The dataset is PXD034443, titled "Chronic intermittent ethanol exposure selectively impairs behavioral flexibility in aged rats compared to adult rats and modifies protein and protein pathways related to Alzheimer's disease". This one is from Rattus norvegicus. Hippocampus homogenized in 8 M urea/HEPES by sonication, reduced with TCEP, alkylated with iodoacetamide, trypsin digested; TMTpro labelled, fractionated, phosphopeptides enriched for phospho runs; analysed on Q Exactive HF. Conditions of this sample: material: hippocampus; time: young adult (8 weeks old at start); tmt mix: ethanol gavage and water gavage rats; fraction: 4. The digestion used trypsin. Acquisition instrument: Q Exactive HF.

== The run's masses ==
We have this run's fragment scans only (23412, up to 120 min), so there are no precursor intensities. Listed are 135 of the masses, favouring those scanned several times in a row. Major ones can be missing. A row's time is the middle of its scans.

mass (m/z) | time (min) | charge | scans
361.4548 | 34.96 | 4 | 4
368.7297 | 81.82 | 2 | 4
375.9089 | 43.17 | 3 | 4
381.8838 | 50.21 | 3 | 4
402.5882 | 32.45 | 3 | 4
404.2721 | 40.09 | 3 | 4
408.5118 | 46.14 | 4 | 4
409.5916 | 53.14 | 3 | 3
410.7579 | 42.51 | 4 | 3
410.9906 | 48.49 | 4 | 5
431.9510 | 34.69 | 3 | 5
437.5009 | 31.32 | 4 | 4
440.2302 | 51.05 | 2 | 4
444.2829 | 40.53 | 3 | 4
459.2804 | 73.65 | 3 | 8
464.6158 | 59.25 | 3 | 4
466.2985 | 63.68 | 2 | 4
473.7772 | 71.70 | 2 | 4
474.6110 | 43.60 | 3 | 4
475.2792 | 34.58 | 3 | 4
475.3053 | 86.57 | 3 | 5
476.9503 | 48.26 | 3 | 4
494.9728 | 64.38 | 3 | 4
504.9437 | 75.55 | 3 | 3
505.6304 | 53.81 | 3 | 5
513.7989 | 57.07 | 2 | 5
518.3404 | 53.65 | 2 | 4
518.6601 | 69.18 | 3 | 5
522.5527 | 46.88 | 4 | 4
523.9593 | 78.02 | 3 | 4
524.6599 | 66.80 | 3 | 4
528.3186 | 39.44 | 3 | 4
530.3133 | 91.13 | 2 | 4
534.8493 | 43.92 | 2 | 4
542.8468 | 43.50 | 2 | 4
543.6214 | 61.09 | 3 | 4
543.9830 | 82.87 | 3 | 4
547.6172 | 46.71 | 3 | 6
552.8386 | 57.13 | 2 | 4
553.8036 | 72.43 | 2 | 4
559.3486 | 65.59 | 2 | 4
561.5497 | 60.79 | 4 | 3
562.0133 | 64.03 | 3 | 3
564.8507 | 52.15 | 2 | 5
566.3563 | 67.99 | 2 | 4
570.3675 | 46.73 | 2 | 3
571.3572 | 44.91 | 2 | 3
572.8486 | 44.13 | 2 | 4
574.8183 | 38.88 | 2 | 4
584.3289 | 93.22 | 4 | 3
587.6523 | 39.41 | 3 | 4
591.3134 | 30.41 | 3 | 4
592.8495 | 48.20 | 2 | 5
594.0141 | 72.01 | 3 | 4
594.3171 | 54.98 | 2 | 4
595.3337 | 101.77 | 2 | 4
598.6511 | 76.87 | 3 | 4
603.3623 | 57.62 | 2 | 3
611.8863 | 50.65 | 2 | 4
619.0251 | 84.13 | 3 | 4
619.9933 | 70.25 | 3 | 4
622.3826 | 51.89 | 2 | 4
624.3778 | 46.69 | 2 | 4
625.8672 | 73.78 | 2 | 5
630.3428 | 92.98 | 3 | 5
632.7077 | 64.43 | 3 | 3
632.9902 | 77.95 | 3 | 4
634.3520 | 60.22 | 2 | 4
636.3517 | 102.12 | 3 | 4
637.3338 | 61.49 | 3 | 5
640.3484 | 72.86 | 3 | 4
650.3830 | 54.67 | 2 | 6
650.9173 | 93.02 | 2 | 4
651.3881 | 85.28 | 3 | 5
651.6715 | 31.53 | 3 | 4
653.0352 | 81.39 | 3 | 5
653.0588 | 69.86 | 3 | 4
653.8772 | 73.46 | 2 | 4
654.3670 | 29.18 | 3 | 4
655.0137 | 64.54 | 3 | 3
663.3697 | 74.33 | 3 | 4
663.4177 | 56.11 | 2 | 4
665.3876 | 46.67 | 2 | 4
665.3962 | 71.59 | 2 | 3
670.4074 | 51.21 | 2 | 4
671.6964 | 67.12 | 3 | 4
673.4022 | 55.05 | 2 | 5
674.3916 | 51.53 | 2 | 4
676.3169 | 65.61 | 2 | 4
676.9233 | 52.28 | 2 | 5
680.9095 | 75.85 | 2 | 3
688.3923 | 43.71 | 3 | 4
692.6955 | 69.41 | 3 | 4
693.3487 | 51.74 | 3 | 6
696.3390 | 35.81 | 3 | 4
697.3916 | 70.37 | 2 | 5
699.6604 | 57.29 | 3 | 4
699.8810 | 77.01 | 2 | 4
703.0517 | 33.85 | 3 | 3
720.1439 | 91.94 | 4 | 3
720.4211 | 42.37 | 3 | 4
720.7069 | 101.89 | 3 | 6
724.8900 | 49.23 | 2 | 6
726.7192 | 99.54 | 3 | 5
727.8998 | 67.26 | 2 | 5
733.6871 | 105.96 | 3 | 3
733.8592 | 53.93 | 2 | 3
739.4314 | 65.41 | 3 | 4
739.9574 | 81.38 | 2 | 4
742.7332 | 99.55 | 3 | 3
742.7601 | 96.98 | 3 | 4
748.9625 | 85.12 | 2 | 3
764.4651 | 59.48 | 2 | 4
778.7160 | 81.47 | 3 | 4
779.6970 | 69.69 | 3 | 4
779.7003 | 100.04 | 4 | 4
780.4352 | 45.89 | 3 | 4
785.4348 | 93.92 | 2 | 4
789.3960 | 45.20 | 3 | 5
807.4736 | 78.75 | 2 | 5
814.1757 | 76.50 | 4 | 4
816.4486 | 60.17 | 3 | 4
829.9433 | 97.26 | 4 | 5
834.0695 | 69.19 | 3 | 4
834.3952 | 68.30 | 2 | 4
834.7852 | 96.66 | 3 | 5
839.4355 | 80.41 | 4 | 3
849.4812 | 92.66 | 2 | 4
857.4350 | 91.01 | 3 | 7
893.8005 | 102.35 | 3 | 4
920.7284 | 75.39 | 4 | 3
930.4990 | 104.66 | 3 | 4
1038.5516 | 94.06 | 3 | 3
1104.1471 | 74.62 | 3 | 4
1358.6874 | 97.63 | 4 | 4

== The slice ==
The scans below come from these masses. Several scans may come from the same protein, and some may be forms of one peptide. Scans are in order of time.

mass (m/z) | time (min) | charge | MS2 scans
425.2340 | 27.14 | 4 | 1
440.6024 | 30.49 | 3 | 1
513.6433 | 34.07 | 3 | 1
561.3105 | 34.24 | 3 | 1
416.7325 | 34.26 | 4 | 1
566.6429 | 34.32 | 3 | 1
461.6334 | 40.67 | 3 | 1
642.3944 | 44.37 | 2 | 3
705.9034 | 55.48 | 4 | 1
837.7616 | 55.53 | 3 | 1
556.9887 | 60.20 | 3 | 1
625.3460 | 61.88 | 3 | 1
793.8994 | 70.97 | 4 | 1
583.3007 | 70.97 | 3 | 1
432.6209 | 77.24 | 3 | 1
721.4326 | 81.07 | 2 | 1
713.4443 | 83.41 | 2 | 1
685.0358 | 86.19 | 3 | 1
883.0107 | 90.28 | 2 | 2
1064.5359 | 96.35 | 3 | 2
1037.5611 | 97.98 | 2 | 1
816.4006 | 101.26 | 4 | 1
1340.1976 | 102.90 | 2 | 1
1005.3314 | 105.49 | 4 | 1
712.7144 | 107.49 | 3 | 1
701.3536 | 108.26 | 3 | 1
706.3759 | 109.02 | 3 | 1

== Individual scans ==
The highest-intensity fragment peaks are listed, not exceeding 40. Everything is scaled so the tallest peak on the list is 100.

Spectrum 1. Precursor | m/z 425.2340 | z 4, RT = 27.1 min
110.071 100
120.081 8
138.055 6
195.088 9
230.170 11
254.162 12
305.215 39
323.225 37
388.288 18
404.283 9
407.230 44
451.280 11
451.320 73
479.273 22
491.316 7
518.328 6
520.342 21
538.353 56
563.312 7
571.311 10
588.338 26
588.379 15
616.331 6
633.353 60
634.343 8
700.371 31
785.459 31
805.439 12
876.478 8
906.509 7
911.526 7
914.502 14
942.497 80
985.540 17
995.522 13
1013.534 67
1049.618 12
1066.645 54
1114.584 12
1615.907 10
Hits: {"[+304.2071]-HGSNLEAM[+15.9949]SK[+304.2071]": "99%"}
Assignments: Imm-H at 110.071; intact tag at 305.215; b5++ at 407.230; y1 at 451.320; y2-H2O at 520.342; y2 at 538.353; b4 at 700.371; a6 at 914.502; b6 at 942.497; a7 at 985.540; b7-H2O at 995.522; b7 at 1013.534

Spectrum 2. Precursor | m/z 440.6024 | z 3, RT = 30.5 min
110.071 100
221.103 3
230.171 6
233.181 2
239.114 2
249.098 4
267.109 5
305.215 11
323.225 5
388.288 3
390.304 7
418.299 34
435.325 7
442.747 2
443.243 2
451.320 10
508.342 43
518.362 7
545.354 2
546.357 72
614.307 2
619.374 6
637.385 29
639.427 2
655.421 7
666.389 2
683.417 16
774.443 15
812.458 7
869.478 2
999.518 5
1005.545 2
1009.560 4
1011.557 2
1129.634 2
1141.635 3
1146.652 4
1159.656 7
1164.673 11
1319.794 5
Hits: {"[+304.2071]-LAGHEGK[+304.2071]": "99%"}
Assignments: Imm-H at 110.071; int(HE-CO) at 239.114; int(HE-H2O) at 249.098; int(HE) at 267.109; intact tag at 305.215; a1 at 390.304; b1 at 418.299; y6-H2O++ at 442.747; y6-NH3++ at 443.243; y1 at 451.320; y2 at 508.342; a3 at 518.362; b3 at 546.357; y3-H2O at 619.374; y3 at 637.385; a4 at 655.421; b4 at 683.417; y4 at 774.443; b5 at 812.458; b6 at 869.478; parent at 1319.794

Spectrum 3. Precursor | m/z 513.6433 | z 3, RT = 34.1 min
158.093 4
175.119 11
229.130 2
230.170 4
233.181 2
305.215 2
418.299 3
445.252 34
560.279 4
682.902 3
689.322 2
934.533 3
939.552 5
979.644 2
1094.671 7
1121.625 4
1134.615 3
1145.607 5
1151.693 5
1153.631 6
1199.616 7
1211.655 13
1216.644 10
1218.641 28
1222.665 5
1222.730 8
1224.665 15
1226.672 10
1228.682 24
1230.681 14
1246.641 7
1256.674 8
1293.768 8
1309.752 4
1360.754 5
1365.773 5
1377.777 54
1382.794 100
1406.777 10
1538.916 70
Hits: {"[+304.2071]-IK[+304.2071]EDGAAAR": "99%"}
Assignments: y1-NH3 at 158.093; y1 at 175.119; y2-NH3 at 229.130; intact tag at 305.215; b1 at 418.299; y5 at 445.252; y6 at 560.279; b8++ at 682.902; y7 at 689.322; b3 at 979.644; b4 at 1094.671; y8 at 1121.625; b5 at 1151.693; b6 at 1222.730; b7 at 1293.768; parent at 1538.916

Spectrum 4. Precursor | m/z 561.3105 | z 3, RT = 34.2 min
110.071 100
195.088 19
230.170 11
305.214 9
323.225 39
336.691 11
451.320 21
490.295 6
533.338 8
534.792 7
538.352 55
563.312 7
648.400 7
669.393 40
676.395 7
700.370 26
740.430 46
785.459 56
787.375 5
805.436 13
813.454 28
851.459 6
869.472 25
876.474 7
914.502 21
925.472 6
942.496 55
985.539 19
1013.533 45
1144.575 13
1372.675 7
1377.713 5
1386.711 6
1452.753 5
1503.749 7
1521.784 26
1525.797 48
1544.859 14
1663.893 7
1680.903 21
Compared with scan 1, this peptide measures about 16.00 Da lighter. Recurring here: scan 1's b4, b6, b7, y1 and y2.
Hits: {"[+304.2071]-HGSNLEAMSK[+304.2071]": "99%"}
Assignments: Imm-H at 110.071; intact tag at 305.214; y1 at 451.320; y2 at 538.352; y3 at 669.393; b4 at 700.370; y4 at 740.430; a5 at 785.459; b5 at 813.454; y5-H2O at 851.459; y5 at 869.472; a6 at 914.502; b6-NH3 at 925.472; b6 at 942.496; a7 at 985.539; b7 at 1013.533; b8 at 1144.575

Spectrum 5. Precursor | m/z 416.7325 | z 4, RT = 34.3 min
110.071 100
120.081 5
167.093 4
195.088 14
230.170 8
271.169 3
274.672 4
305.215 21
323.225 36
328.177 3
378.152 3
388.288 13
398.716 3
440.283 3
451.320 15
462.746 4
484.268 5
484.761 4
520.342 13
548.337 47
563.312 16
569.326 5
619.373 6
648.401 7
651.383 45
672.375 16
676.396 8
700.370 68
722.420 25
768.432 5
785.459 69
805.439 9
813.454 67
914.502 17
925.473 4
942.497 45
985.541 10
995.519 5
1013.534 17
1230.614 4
Against scan 4, the neutral mass is about 18.01 Da lighter. The peaks in common include that scan's b4, b5, b6, b7 and y1. Moved by the same mass: scan 4's y2 to 520.342, y3 to 651.383, y4 to 722.420.
Hits: {"[+304.2071]-HGSNLEAMS[-18.0106]K[+304.2071]": "90%"}
Assignments: Imm-H at 110.071; intact tag at 305.215; b5-NH3++ at 398.716; y1 at 451.320; b6-H2O++ at 462.746; y2 at 520.342; y3 at 651.383; a4 at 672.375; b4 at 700.370; y4 at 722.420; a5 at 785.459; b5 at 813.454; a6 at 914.502; b6-NH3 at 925.473; b6 at 942.497; a7 at 985.541; b7-H2O at 995.519; b7 at 1013.534

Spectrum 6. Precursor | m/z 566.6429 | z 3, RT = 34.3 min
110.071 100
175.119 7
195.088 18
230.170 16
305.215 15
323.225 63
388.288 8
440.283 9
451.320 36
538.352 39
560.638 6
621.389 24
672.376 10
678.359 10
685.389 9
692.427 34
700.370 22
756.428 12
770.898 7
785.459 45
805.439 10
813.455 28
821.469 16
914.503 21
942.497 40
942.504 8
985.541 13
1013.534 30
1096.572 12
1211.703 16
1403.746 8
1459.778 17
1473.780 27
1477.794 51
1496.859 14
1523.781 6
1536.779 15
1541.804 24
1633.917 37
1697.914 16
The same neutral mass as scan 1, in a different charge state, but 7 min later. The peaks in common include scan 1's b4, b6, b7, y1 and y2.
Hits: {"[+304.2071]-HGSNLEAM[+15.9949]SK[+304.2071]": "99%"}
Assignments: Imm-H at 110.071; intact tag at 305.215; y1 at 451.320; y2 at 538.352; parent-H2O+++ at 560.638; y3-CH4SO at 621.389; a4 at 672.376; y3 at 685.389; y4-CH4SO at 692.427; b4 at 700.370; y4 at 756.428; a5 at 785.459; b5 at 813.455; y5-CH4SO at 821.469; a6 at 914.503; b6 at 942.497; a7 at 985.541; b7 at 1013.534; b8-CH4SO at 1096.572; parent at 1697.914

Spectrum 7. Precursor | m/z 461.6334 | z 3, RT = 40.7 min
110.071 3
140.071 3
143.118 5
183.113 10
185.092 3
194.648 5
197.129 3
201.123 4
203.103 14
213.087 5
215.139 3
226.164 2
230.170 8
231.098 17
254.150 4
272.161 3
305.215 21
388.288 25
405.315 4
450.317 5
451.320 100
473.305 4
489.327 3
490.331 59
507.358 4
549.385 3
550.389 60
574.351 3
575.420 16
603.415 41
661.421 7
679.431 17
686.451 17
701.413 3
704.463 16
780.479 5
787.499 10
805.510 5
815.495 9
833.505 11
Hits: {"K[+304.2071]GLTEVK[+304.2071]": "60%", "[+304.2071]-KGLTEVK[+304.2071]": "20%", "none of these": "20%"}
The doubt is over which residue is modified.
Assignments (first sequence): int(LT-H2O) at 197.129; int(TE-CO) at 203.103; int(TE-H2O) at 213.087; int(LT) at 215.139; y1++ at 226.164; int(TE) at 231.098; int(GLT-H2O) at 254.150; int(GLT) at 272.161; intact tag at 305.215; a1 at 405.315; y1 at 451.320; b2-NH3 at 473.305; b2 at 490.331; y2 at 550.389; a3 at 575.420; b3 at 603.415; y3-H2O at 661.421; y3 at 679.431; b4-H2O at 686.451; b4 at 704.463; y4 at 780.479; a5 at 805.510; b5-H2O at 815.495; b5 at 833.505

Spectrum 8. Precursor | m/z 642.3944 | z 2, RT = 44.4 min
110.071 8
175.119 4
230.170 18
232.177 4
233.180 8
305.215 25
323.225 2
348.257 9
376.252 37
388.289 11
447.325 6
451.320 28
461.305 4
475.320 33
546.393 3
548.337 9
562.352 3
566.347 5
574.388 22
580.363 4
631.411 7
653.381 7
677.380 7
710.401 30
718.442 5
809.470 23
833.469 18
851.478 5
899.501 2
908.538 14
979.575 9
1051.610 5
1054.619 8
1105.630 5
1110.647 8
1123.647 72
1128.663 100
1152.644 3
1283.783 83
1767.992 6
Hits: {"[+304.2071]-AVVGSDK[+304.2071]": "99%"}
Assignments: intact tag at 305.215; a1 at 348.257; b1 at 376.252; a2 at 447.325; y1 at 451.320; b2 at 475.320; a3 at 546.393; y2-H2O at 548.337; y2 at 566.347; b3 at 574.388; b4 at 631.411; y3 at 653.381; y4 at 710.401; b5 at 718.442; y5 at 809.470; b6 at 833.469; y6 at 908.538; parent at 1283.783

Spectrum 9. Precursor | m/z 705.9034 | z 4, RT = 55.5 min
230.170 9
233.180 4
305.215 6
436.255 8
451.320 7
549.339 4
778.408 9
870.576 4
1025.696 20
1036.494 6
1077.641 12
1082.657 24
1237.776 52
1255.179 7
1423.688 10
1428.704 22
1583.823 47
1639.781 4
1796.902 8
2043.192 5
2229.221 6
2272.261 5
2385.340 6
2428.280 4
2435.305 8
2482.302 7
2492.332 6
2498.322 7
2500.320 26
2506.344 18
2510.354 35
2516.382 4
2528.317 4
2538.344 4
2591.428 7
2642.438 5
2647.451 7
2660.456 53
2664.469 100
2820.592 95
Hits: {"[+304.2071]-MLGGDEEK[+304.2071]DPDAAK[+304.2071]K[+304.2071]": "99%"}
Assignments: intact tag at 305.215; b1 at 436.255; y1 at 451.320; b2 at 549.339; b5 at 778.408; y4 at 1025.696; b7 at 1036.494; y6 at 1237.776; b9 at 1583.823; y10 at 2043.192; y13 at 2272.261; y14 at 2385.340; parent at 2820.592

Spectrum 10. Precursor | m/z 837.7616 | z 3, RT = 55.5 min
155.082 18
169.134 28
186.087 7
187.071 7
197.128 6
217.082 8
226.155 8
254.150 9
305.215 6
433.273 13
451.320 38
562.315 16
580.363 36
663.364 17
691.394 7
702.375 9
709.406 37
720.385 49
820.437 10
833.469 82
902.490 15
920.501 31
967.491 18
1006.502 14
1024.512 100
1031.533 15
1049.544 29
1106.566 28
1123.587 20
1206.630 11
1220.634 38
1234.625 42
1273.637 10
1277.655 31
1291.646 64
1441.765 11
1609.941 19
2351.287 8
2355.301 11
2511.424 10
Hits: {"[+304.2071]-QETGISEGQGPVGEEEEK[+304.2071]": "99%"}
Assignments: int(GP) at 155.082; int(PV-CO) at 169.134; int(GQ) at 186.087; int(EG) at 187.071; int(PV) at 197.128; int(SE) at 217.082; int(GPV) at 254.150; intact tag at 305.215; b1 at 433.273; y1 at 451.320; b2 at 562.315; y2 at 580.363; b3 at 663.364; y3-H2O at 691.394; b4-H2O at 702.375; y3 at 709.406; b4 at 720.385; y4-H2O at 820.437; b5 at 833.469; b6-H2O at 902.490; b6 at 920.501; y5 at 967.491; y6-H2O at 1006.502; y6 at 1024.512; b7-H2O at 1031.533; b7 at 1049.544; b8 at 1106.566; y7 at 1123.587; a9 at 1206.630; y8 at 1220.634; b9 at 1234.625; b10-H2O at 1273.637; y9 at 1277.655; b10 at 1291.646

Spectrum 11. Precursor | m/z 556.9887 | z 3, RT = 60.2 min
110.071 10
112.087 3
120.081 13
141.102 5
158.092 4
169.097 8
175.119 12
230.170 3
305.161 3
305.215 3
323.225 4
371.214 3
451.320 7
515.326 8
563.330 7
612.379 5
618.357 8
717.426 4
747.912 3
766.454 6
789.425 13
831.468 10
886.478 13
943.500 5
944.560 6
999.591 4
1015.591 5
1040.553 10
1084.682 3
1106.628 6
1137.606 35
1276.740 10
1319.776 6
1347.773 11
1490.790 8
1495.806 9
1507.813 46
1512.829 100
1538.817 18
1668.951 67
Hits: {"[+304.2071]-ARPPGPPELGAFR": "99%"}
Assignments: Imm-R-NH3 at 112.087; Imm-F at 120.081; y1-NH3 at 158.092; y1 at 175.119; y2-NH3 at 305.161; intact tag at 305.215; b2-NH3 at 515.326; y5 at 563.330; b3-NH3 at 612.379; b5-NH3 at 766.454; y7 at 789.425; y8 at 886.478; y9 at 943.500; y10 at 1040.553; b8 at 1106.628; y11 at 1137.606; b10 at 1276.740; a11 at 1319.776; b11 at 1347.773; parent at 1668.951

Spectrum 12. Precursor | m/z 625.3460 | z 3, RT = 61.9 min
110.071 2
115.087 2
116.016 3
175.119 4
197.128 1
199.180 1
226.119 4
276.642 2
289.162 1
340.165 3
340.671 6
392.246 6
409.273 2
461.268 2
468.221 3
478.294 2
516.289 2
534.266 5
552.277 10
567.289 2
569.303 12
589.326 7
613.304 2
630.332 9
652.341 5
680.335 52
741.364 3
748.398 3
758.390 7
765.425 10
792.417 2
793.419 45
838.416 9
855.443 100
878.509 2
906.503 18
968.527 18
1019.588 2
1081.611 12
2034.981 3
Hits: {"[+304.2071]-SC[+57.0215]QIIIPQNQVNR": "99%"}
Assignments: y1 at 175.119; int(PQ) at 226.119; y2 at 289.162; b1 at 392.246; int(PQNQ) at 468.221; y4 at 516.289; b2-H2O at 534.266; b2 at 552.277; int(PQNQV) at 567.289; y5-NH3 at 613.304; y5 at 630.332; a3 at 652.341; b3 at 680.335; y6-NH3 at 741.364; y6 at 758.390; a4 at 765.425; b4 at 793.419; y7-NH3 at 838.416; y7 at 855.443; a5 at 878.509; b5 at 906.503; y8 at 968.527; b6 at 1019.588; y9 at 1081.611

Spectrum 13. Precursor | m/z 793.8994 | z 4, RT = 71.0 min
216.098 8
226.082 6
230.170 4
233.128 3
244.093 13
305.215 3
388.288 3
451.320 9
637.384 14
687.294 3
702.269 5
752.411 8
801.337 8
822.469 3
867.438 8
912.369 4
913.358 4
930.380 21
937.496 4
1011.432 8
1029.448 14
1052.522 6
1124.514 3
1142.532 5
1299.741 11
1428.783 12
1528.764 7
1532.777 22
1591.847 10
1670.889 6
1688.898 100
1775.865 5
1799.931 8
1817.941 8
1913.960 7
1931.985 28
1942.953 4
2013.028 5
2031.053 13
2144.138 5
Hits: {"NETGGGEGVEVLVNEPYEK[+304.2071]DDGEK[+304.2071]": "99%"}
Assignments: a2 at 216.098; b2-H2O at 226.082; b2 at 244.093; intact tag at 305.215; y1 at 451.320; y3 at 637.384; b8 at 702.269; y4 at 752.411; b9 at 801.337; int(PYEK[+304.2071]) at 822.469; y5 at 867.438; b10-H2O at 912.369; b10-NH3 at 913.358; b10 at 930.380; int(PYEK[+304.2071]D) at 937.496; b11-H2O at 1011.432; b11 at 1029.448; int(PYEK[+304.2071]DD) at 1052.522; b12-H2O at 1124.514; b12 at 1142.532; y6 at 1299.741; y7 at 1428.783; y8 at 1591.847; y9-H2O at 1670.889; y9 at 1688.898; y10-H2O at 1799.931; y10 at 1817.941; y11-H2O at 1913.960; y11 at 1931.985; y12-H2O at 2013.028; y12 at 2031.053; y13 at 2144.138

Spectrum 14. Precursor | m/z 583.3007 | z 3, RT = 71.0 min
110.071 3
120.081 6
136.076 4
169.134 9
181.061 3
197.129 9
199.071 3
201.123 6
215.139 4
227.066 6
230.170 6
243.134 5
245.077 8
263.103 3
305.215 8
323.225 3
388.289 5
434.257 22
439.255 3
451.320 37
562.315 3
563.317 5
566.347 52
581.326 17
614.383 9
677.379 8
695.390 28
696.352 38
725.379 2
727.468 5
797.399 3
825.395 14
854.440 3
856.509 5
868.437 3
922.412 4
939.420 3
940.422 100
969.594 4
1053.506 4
Hits: {"[+304.2071]-EFDEDLEDK[+304.2071]": "99%"}
Assignments: Imm-F at 120.081; int(LE-CO) at 215.139; int(DE-H2O) at 227.066; int(LE) at 243.134; int(DE) at 245.077; int(FD) at 263.103; intact tag at 305.215; b1 at 434.257; y1 at 451.320; b2-H2O at 563.317; y2 at 566.347; b2 at 581.326; y3-H2O at 677.379; y3 at 695.390; b3 at 696.352; a4 at 797.399; b4 at 825.395; b5-H2O at 922.412; b5 at 940.422; b6 at 1053.506

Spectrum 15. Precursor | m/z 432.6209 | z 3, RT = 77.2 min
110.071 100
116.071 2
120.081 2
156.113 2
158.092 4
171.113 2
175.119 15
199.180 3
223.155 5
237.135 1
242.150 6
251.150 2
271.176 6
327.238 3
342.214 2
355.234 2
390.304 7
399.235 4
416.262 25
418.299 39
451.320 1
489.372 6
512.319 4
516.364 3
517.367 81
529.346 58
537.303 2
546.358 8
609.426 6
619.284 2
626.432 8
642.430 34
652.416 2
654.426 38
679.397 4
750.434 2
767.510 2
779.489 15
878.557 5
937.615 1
Hits: {"[+304.2071]-LVHIIGALR": "99%"}
Assignments: Imm-H at 110.071; y1-NH3 at 158.092; int(IG) at 171.113; y1 at 175.119; int(HI-CO) at 223.155; int(VH) at 237.135; int(IGA) at 242.150; int(HI) at 251.150; y2-NH3 at 271.176; y3-NH3 at 342.214; int(IIGA) at 355.234; a1 at 390.304; y4-NH3 at 399.235; y4 at 416.262; b1 at 418.299; a2 at 489.372; y5-NH3 at 512.319; b2 at 517.367; y5 at 529.346; a3 at 626.432; y6 at 642.430; b3 at 654.426; b4 at 767.510; y7 at 779.489; y8 at 878.557; b6 at 937.615

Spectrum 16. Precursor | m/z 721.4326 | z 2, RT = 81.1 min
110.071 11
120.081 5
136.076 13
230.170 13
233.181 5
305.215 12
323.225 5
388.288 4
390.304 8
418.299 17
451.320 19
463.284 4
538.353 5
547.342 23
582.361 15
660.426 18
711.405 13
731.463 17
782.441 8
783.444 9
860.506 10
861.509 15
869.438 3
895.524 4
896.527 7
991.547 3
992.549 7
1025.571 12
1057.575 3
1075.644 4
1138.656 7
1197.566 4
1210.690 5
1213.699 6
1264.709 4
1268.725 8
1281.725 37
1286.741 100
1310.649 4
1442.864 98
Hits: {"[+304.2071]-LELAEMK[+304.2071]": "99%"}
Assignments: intact tag at 305.215; a1 at 390.304; b1 at 418.299; y1 at 451.320; b2 at 547.342; y2 at 582.361; b3 at 660.426; y3 at 711.405; b4 at 731.463; y4 at 782.441; b5 at 860.506; y5 at 895.524; b6 at 991.547

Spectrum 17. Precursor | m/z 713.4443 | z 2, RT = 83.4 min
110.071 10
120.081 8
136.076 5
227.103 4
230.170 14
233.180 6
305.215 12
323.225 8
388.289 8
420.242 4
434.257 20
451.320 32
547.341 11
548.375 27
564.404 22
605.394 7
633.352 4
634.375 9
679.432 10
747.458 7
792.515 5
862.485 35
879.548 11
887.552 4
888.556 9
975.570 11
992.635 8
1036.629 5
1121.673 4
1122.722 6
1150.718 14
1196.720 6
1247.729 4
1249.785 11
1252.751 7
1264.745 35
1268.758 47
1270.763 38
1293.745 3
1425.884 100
Hits: {"[+304.2071]-ELSLDLK[+304.2071]": "80%", "[+304.2071]-EISLDLK[+304.2071]": "15%"}
The sequence fits with Ile and with Leu.
Assignments (first sequence): intact tag at 305.215; b1 at 434.257; y1 at 451.320; b2 at 547.341; y2 at 564.404; b3 at 634.375; y3 at 679.432; b4 at 747.458; y4 at 792.515; b5 at 862.485; y5 at 879.548; b6 at 975.570; y6 at 992.635; parent at 1425.884

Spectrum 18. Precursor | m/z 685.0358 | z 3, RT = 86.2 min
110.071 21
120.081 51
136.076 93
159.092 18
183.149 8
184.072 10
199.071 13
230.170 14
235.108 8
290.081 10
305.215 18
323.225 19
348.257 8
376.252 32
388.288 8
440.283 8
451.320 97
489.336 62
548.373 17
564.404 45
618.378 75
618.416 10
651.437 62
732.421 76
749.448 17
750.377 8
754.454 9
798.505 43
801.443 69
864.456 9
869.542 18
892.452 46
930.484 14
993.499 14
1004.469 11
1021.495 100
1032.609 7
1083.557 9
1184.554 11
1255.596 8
Hits: {"[+304.2071]-AIENC[+57.0215]EYAFSLK[+304.2071]": "99%"}
Assignments: Imm-F at 120.081; Imm-Y at 136.076; int(YA) at 235.108; int(C[+57.0215]E) at 290.081; intact tag at 305.215; a1 at 348.257; b1 at 376.252; y1 at 451.320; b2 at 489.336; y2 at 564.404; b3 at 618.378; y3 at 651.437; b4 at 732.421; y4 at 798.505; a5 at 864.456; y5 at 869.542; b5 at 892.452; a6 at 993.499; b6-NH3 at 1004.469; b6 at 1021.495; y6 at 1032.609; b7 at 1184.554; b8 at 1255.596

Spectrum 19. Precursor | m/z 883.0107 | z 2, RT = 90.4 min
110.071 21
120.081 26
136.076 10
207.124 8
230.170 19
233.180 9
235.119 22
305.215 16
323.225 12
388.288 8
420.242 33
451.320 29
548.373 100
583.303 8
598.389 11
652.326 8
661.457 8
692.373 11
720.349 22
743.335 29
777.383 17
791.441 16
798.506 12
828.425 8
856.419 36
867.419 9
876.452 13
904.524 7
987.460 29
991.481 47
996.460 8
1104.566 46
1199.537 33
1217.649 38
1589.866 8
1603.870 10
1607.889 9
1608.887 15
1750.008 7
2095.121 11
Hits: unidentified

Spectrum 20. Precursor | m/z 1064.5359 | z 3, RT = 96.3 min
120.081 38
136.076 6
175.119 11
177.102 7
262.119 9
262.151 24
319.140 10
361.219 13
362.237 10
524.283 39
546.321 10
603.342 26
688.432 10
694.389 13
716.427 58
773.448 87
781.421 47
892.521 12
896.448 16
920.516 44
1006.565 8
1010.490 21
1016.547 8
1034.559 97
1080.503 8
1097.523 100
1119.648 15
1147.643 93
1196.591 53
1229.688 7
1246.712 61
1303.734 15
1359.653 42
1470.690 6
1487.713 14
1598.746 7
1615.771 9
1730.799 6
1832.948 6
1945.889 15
Hits: {"[+304.2071]-GPSGLGFNIVGGTDQQYVSNDSGIYVSR": "99%"}
Assignments: Imm-F at 120.081; Imm-Y at 136.076; y1 at 175.119; int(FN) at 262.119; y2 at 262.151; int(GFN) at 319.140; y3 at 361.219; b1 at 362.237; y4 at 524.283; b3 at 546.321; b4 at 603.342; a5 at 688.432; y6 at 694.389; b5 at 716.427; b6 at 773.448; y7 at 781.421; a7 at 892.521; y8 at 896.448; b7 at 920.516; a8 at 1006.565; y9 at 1010.490; b8-H2O at 1016.547; b8 at 1034.559; y10-NH3 at 1080.503; y10 at 1097.523; a9 at 1119.648; b9 at 1147.643; y11 at 1196.591; b10-NH3 at 1229.688; b10 at 1246.712; b11 at 1303.734; y12 at 1359.653; y13-NH3 at 1470.690; y13 at 1487.713; y14-NH3 at 1598.746; y14 at 1615.771; y15 at 1730.799; b16 at 1832.948; y18 at 1945.889

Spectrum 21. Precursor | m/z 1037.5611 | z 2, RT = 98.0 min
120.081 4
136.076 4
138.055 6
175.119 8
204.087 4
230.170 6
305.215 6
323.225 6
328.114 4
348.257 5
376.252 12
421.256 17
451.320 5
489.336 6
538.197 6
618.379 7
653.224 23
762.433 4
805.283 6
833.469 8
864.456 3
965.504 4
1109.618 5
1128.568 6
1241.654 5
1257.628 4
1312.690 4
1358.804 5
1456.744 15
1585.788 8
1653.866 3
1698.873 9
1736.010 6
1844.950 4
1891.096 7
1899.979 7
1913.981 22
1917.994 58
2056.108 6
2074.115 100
Hits: {"[+304.2071]-ALEGSALYTGSALDFVR": "99%"}
Assignments: Imm-F at 120.081; Imm-Y at 136.076; y1 at 175.119; intact tag at 305.215; a1 at 348.257; b1 at 376.252; y3 at 421.256; b2 at 489.336; b3 at 618.379; b5 at 762.433; b6 at 833.469; y8 at 864.456; y9 at 965.504; b8 at 1109.618; y10 at 1128.568; y11 at 1241.654; y12 at 1312.690; y14 at 1456.744; y15 at 1585.788; b14 at 1653.866; y16 at 1698.873; parent at 2074.115

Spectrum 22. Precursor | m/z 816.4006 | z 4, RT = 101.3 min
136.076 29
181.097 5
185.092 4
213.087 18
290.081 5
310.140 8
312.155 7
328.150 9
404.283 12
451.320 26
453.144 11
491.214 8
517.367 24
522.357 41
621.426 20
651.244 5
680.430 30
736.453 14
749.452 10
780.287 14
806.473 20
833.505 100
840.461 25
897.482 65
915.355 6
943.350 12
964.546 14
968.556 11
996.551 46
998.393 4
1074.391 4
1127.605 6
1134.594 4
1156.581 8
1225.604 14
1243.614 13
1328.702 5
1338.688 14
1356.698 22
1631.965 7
Hits: {"[+304.2071]-VLYC[+57.0215]GVC[+57.0215]SLPTEYC[+57.0215]EYMPDVAK[+304.2071]": "99%"}
Assignments: Imm-Y at 136.076; int(PD-CO) at 185.092; int(PD) at 213.087; int(C[+57.0215]E) at 290.081; int(PTE-H2O) at 310.140; int(PDV) at 312.155; int(PTE) at 328.150; b1 at 404.283; y1 at 451.320; int(EYC[+57.0215]) at 453.144; int(PTEY) at 491.214; b2 at 517.367; y2 at 522.357; y3 at 621.426; int(PTEYC[+57.0215]) at 651.244; b3 at 680.430; y4 at 736.453; int(PTEYC[+57.0215]E) at 780.287; y5 at 833.505; b4 at 840.461; b5 at 897.482; y6 at 964.546; a6 at 968.556; b6 at 996.551; y7 at 1127.605; b7 at 1156.581; b8-H2O at 1225.604; b8 at 1243.614; a9 at 1328.702; b9-H2O at 1338.688; b9 at 1356.698

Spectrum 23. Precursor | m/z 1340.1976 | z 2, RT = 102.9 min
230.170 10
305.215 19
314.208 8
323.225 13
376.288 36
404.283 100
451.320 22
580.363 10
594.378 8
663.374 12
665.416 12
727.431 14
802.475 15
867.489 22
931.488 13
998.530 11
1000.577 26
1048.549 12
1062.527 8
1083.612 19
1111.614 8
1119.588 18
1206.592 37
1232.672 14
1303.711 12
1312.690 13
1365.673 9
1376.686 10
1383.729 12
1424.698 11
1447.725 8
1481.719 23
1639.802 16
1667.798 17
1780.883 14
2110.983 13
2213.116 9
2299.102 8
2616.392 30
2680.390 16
Hits: {"[+304.2071]-VPSTETEALASNLMGM[+15.9949]FEK[+304.2071]": "95%"}
Assignments: intact tag at 305.215; a1 at 376.288; b1 at 404.283; y1 at 451.320; y2 at 580.363; y3 at 727.431; y5-CH4SO at 867.489; y5 at 931.488; y6-CH4SO at 998.530; b7 at 1048.549; y6 at 1062.527; y7-CH4SO at 1111.614; b8 at 1119.588; b9 at 1232.672; b10 at 1303.711; y9-CH4SO at 1312.690; y9 at 1376.686; y10-CH4SO at 1383.729; y10 at 1447.725

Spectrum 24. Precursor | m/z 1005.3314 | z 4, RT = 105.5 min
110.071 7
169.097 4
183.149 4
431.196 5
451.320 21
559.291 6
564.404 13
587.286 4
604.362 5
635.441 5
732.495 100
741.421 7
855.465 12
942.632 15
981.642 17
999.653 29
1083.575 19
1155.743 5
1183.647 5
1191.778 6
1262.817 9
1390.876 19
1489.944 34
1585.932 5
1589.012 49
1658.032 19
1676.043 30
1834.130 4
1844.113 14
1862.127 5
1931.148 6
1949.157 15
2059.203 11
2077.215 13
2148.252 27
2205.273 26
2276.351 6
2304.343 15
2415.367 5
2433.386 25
Hits: {"[+304.2071]-MLK[+304.2071]PLAQVVSWSQAGVEPSVM[+15.9949]GVGPIPAIK[+304.2071]": "99%"}
Assignments: int(PA) at 169.097; int(PSVM[+15.9949]) at 431.196; y1 at 451.320; y2 at 564.404; int(PSVM[+15.9949]GV) at 587.286; y3 at 635.441; y4 at 732.495; y6 at 942.632; b3 at 981.642; y7 at 999.653; y9 at 1155.743; b5 at 1191.778; b6 at 1262.817; b7 at 1390.876; b8 at 1489.944; y13 at 1585.932; b9 at 1589.012; b10-H2O at 1658.032; b10 at 1676.043; a11 at 1834.130; b11-H2O at 1844.113; b11 at 1862.127; b12-H2O at 1931.148; b12 at 1949.157; b13-H2O at 2059.203; b13 at 2077.215; b14 at 2148.252; b15 at 2205.273; a16 at 2276.351; b16 at 2304.343; b17-H2O at 2415.367; b17 at 2433.386

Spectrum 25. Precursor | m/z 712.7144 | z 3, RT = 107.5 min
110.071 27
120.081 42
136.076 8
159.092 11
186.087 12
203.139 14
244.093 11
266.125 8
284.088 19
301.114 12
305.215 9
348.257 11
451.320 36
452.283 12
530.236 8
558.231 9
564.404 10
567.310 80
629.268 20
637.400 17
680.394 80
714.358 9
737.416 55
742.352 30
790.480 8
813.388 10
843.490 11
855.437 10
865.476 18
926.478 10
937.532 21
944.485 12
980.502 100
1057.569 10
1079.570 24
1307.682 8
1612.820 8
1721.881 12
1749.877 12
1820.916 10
Hits: {"[+304.2071]-FDLGQDVIDFTGHALAL": "99%"}
Assignments: Imm-H at 110.071; Imm-F at 120.081; int(GQ) at 186.087; y2 at 203.139; int(QD) at 244.093; int(GHA) at 266.125; int(GQD) at 301.114; intact tag at 305.215; b1 at 452.283; b2 at 567.310; b3 at 680.394; b4 at 737.416; b5 at 865.476; y9-H2O at 926.478; y9 at 944.485; b6 at 980.502; y10 at 1057.569; b7 at 1079.570; b9 at 1307.682; b12 at 1612.820; a13 at 1721.881; b13 at 1749.877; b14 at 1820.916

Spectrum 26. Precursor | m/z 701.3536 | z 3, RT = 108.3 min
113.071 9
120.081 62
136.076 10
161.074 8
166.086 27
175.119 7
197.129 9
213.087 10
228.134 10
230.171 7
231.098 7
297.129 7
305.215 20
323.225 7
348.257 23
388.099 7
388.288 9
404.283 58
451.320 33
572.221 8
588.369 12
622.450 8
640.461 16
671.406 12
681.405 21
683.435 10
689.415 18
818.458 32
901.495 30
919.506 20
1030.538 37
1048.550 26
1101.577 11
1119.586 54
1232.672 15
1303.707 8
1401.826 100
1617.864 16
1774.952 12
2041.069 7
Compared with scan 23, this peptide measures about 577.34 Da lighter. Shared peaks include that scan's b1, b7, b8, b9 and b10.
Hits: {"[+304.2071]-VPSTETEALASNLMGMF": "99%"}
Assignments: Imm-F at 120.081; y1 at 166.086; int(TE-H2O) at 213.087; int(NL) at 228.134; int(TE) at 231.098; y2 at 297.129; intact tag at 305.215; b1 at 404.283; b3 at 588.369; b4-H2O at 671.406; b4 at 689.415; b5 at 818.458; b6-H2O at 901.495; b6 at 919.506; b7-H2O at 1030.538; b7 at 1048.550; b8-H2O at 1101.577; b8 at 1119.586; b9 at 1232.672; b10 at 1303.707; b13 at 1617.864

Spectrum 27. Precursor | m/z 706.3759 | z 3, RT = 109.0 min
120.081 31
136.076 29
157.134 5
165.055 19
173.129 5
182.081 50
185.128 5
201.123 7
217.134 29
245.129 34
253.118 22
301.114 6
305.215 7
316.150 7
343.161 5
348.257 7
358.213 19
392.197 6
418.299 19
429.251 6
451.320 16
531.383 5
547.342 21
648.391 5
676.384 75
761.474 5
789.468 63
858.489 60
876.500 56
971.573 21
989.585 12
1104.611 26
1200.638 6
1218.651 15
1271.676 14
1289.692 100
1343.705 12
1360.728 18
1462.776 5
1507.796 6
Hits: {"[+304.2071]-IEELSLDNAAFPFLAY": "99%"}
Assignments: Imm-F at 120.081; Imm-Y at 136.076; int(LA-CO) at 157.134; int(LS-CO) at 173.129; y1 at 182.081; int(LA) at 185.128; int(LS) at 201.123; int(FP-CO) at 217.134; int(FP) at 245.129; y2 at 253.118; int(DNA) at 301.114; intact tag at 305.215; int(SLD) at 316.150; int(LDN) at 343.161; int(PFL) at 358.213; int(FPF) at 392.197; b1 at 418.299; int(PFLA) at 429.251; b2 at 547.342; a3 at 648.391; b3 at 676.384; a4 at 761.474; b4 at 789.468; b5-H2O at 858.489; b5 at 876.500; b6-H2O at 971.573; b6 at 989.585; b7 at 1104.611; b8-H2O at 1200.638; b8 at 1218.651; b9-H2O at 1271.676; b9 at 1289.692; b10-NH3 at 1343.705; b10 at 1360.728; b11 at 1507.796

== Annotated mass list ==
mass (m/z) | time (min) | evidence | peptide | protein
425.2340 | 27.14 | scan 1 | [+304.2071]-HGSNLEAM[+15.9949]SK[+304.2071] | Acat2
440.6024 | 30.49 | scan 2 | [+304.2071]-LAGHEGK[+304.2071] | Prpf4
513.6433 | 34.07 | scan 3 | [+304.2071]-IK[+304.2071]EDGAAAR | Synj2bp
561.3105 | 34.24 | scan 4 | [+304.2071]-HGSNLEAMSK[+304.2071] | Acat2
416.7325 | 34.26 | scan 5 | [+304.2071]-HGSNLEAMS[-18.0106]K[+304.2071] | Acat2
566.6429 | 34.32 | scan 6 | [+304.2071]-HGSNLEAM[+15.9949]SK[+304.2071] | Acat2
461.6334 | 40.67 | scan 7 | K[+304.2071]GLTEVK[+304.2071] (site uncertain) | Acat2
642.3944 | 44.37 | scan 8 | [+304.2071]-AVVGSDK[+304.2071] | Septin3
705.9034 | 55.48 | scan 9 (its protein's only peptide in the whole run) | [+304.2071]-MLGGDEEK[+304.2071]DPDAAK[+304.2071]K[+304.2071] | Cplx1 (rests on one peptide)
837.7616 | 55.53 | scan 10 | [+304.2071]-QETGISEGQGPVGEEEEK[+304.2071] | Denr
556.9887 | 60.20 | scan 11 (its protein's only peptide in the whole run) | [+304.2071]-ARPPGPPELGAFR | Erf (rests on one peptide)
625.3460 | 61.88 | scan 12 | [+304.2071]-SC[+57.0215]QIIIPQNQVNR | Gdi1 (or a close relative)
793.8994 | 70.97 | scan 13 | NETGGGEGVEVLVNEPYEK[+304.2071]DDGEK[+304.2071] | Pitpna
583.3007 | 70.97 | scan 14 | [+304.2071]-EFDEDLEDK[+304.2071] | Septin3
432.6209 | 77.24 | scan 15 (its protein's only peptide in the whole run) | [+304.2071]-LVHIIGALR | Tmem43 (rests on one peptide)
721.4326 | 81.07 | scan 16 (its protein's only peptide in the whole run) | [+304.2071]-LELAEMK[+304.2071] | Mycbp (rests on one peptide)
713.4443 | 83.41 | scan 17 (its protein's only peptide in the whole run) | [+304.2071]-ELSLDLK[+304.2071] (I or L uncertain) | Iqsec3 (rests on one peptide)
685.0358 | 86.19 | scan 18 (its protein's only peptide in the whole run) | [+304.2071]-AIENC[+57.0215]EYAFSLK[+304.2071] | Smad2 (rests on one peptide)
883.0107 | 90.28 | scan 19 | unknown | -
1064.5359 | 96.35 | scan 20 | [+304.2071]-GPSGLGFNIVGGTDQQYVSNDSGIYVSR | Synj2bp
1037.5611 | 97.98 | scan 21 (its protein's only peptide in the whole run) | [+304.2071]-ALEGSALYTGSALDFVR | Col6a3 (rests on one peptide)
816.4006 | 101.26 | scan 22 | [+304.2071]-VLYC[+57.0215]GVC[+57.0215]SLPTEYC[+57.0215]EYMPDVAK[+304.2071] | Denr
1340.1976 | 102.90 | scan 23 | [+304.2071]-VPSTETEALASNLMGM[+15.9949]FEK[+304.2071] | Gdi1
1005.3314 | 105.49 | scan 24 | [+304.2071]-MLK[+304.2071]PLAQVVSWSQAGVEPSVM[+15.9949]GVGPIPAIK[+304.2071] | Acat2
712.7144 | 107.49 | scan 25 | [+304.2071]-FDLGQDVIDFTGHALAL | Gdi1
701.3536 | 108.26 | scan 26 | [+304.2071]-VPSTETEALASNLMGMF | Gdi1
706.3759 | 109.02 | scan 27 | [+304.2071]-IEELSLDNAAFPFLAY | Tfrc

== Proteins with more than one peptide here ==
- Scans 1, 4, 5, 6, 7 and 24: 3 peptides of Acetyl-CoA acetyltransferase, cytosolic (Acat2, Q5XI22). These scans cover residues 211-217, 224-233 and 273-302 of its 397 residues.
- Scans 3 and 20: 2 peptides of Synaptojanin-2-binding protein (Synj2bp, Q9WVJ4). These scans cover residues 19-55 of its 145 residues.
- Scans 8 and 14: 2 peptides of Neuronal-specific septin-3 (Septin3, Q9WU34). These scans cover residues 240-248 and 262-268 of its 358 residues.
- Scans 10 and 22: 2 peptides of Density-regulated protein (Denr, B0BNB2). These scans cover residues 27-48 and 72-89 of its 194 residues.
- Scans 12, 23, 25 and 26: 4 peptides of Rab GDP dissociation inhibitor alpha (Gdi1, P50398). These scans cover residues 119-137, 175-191 and 316-328 of its 447 residues. 1 of the peptides could also come from a close relative.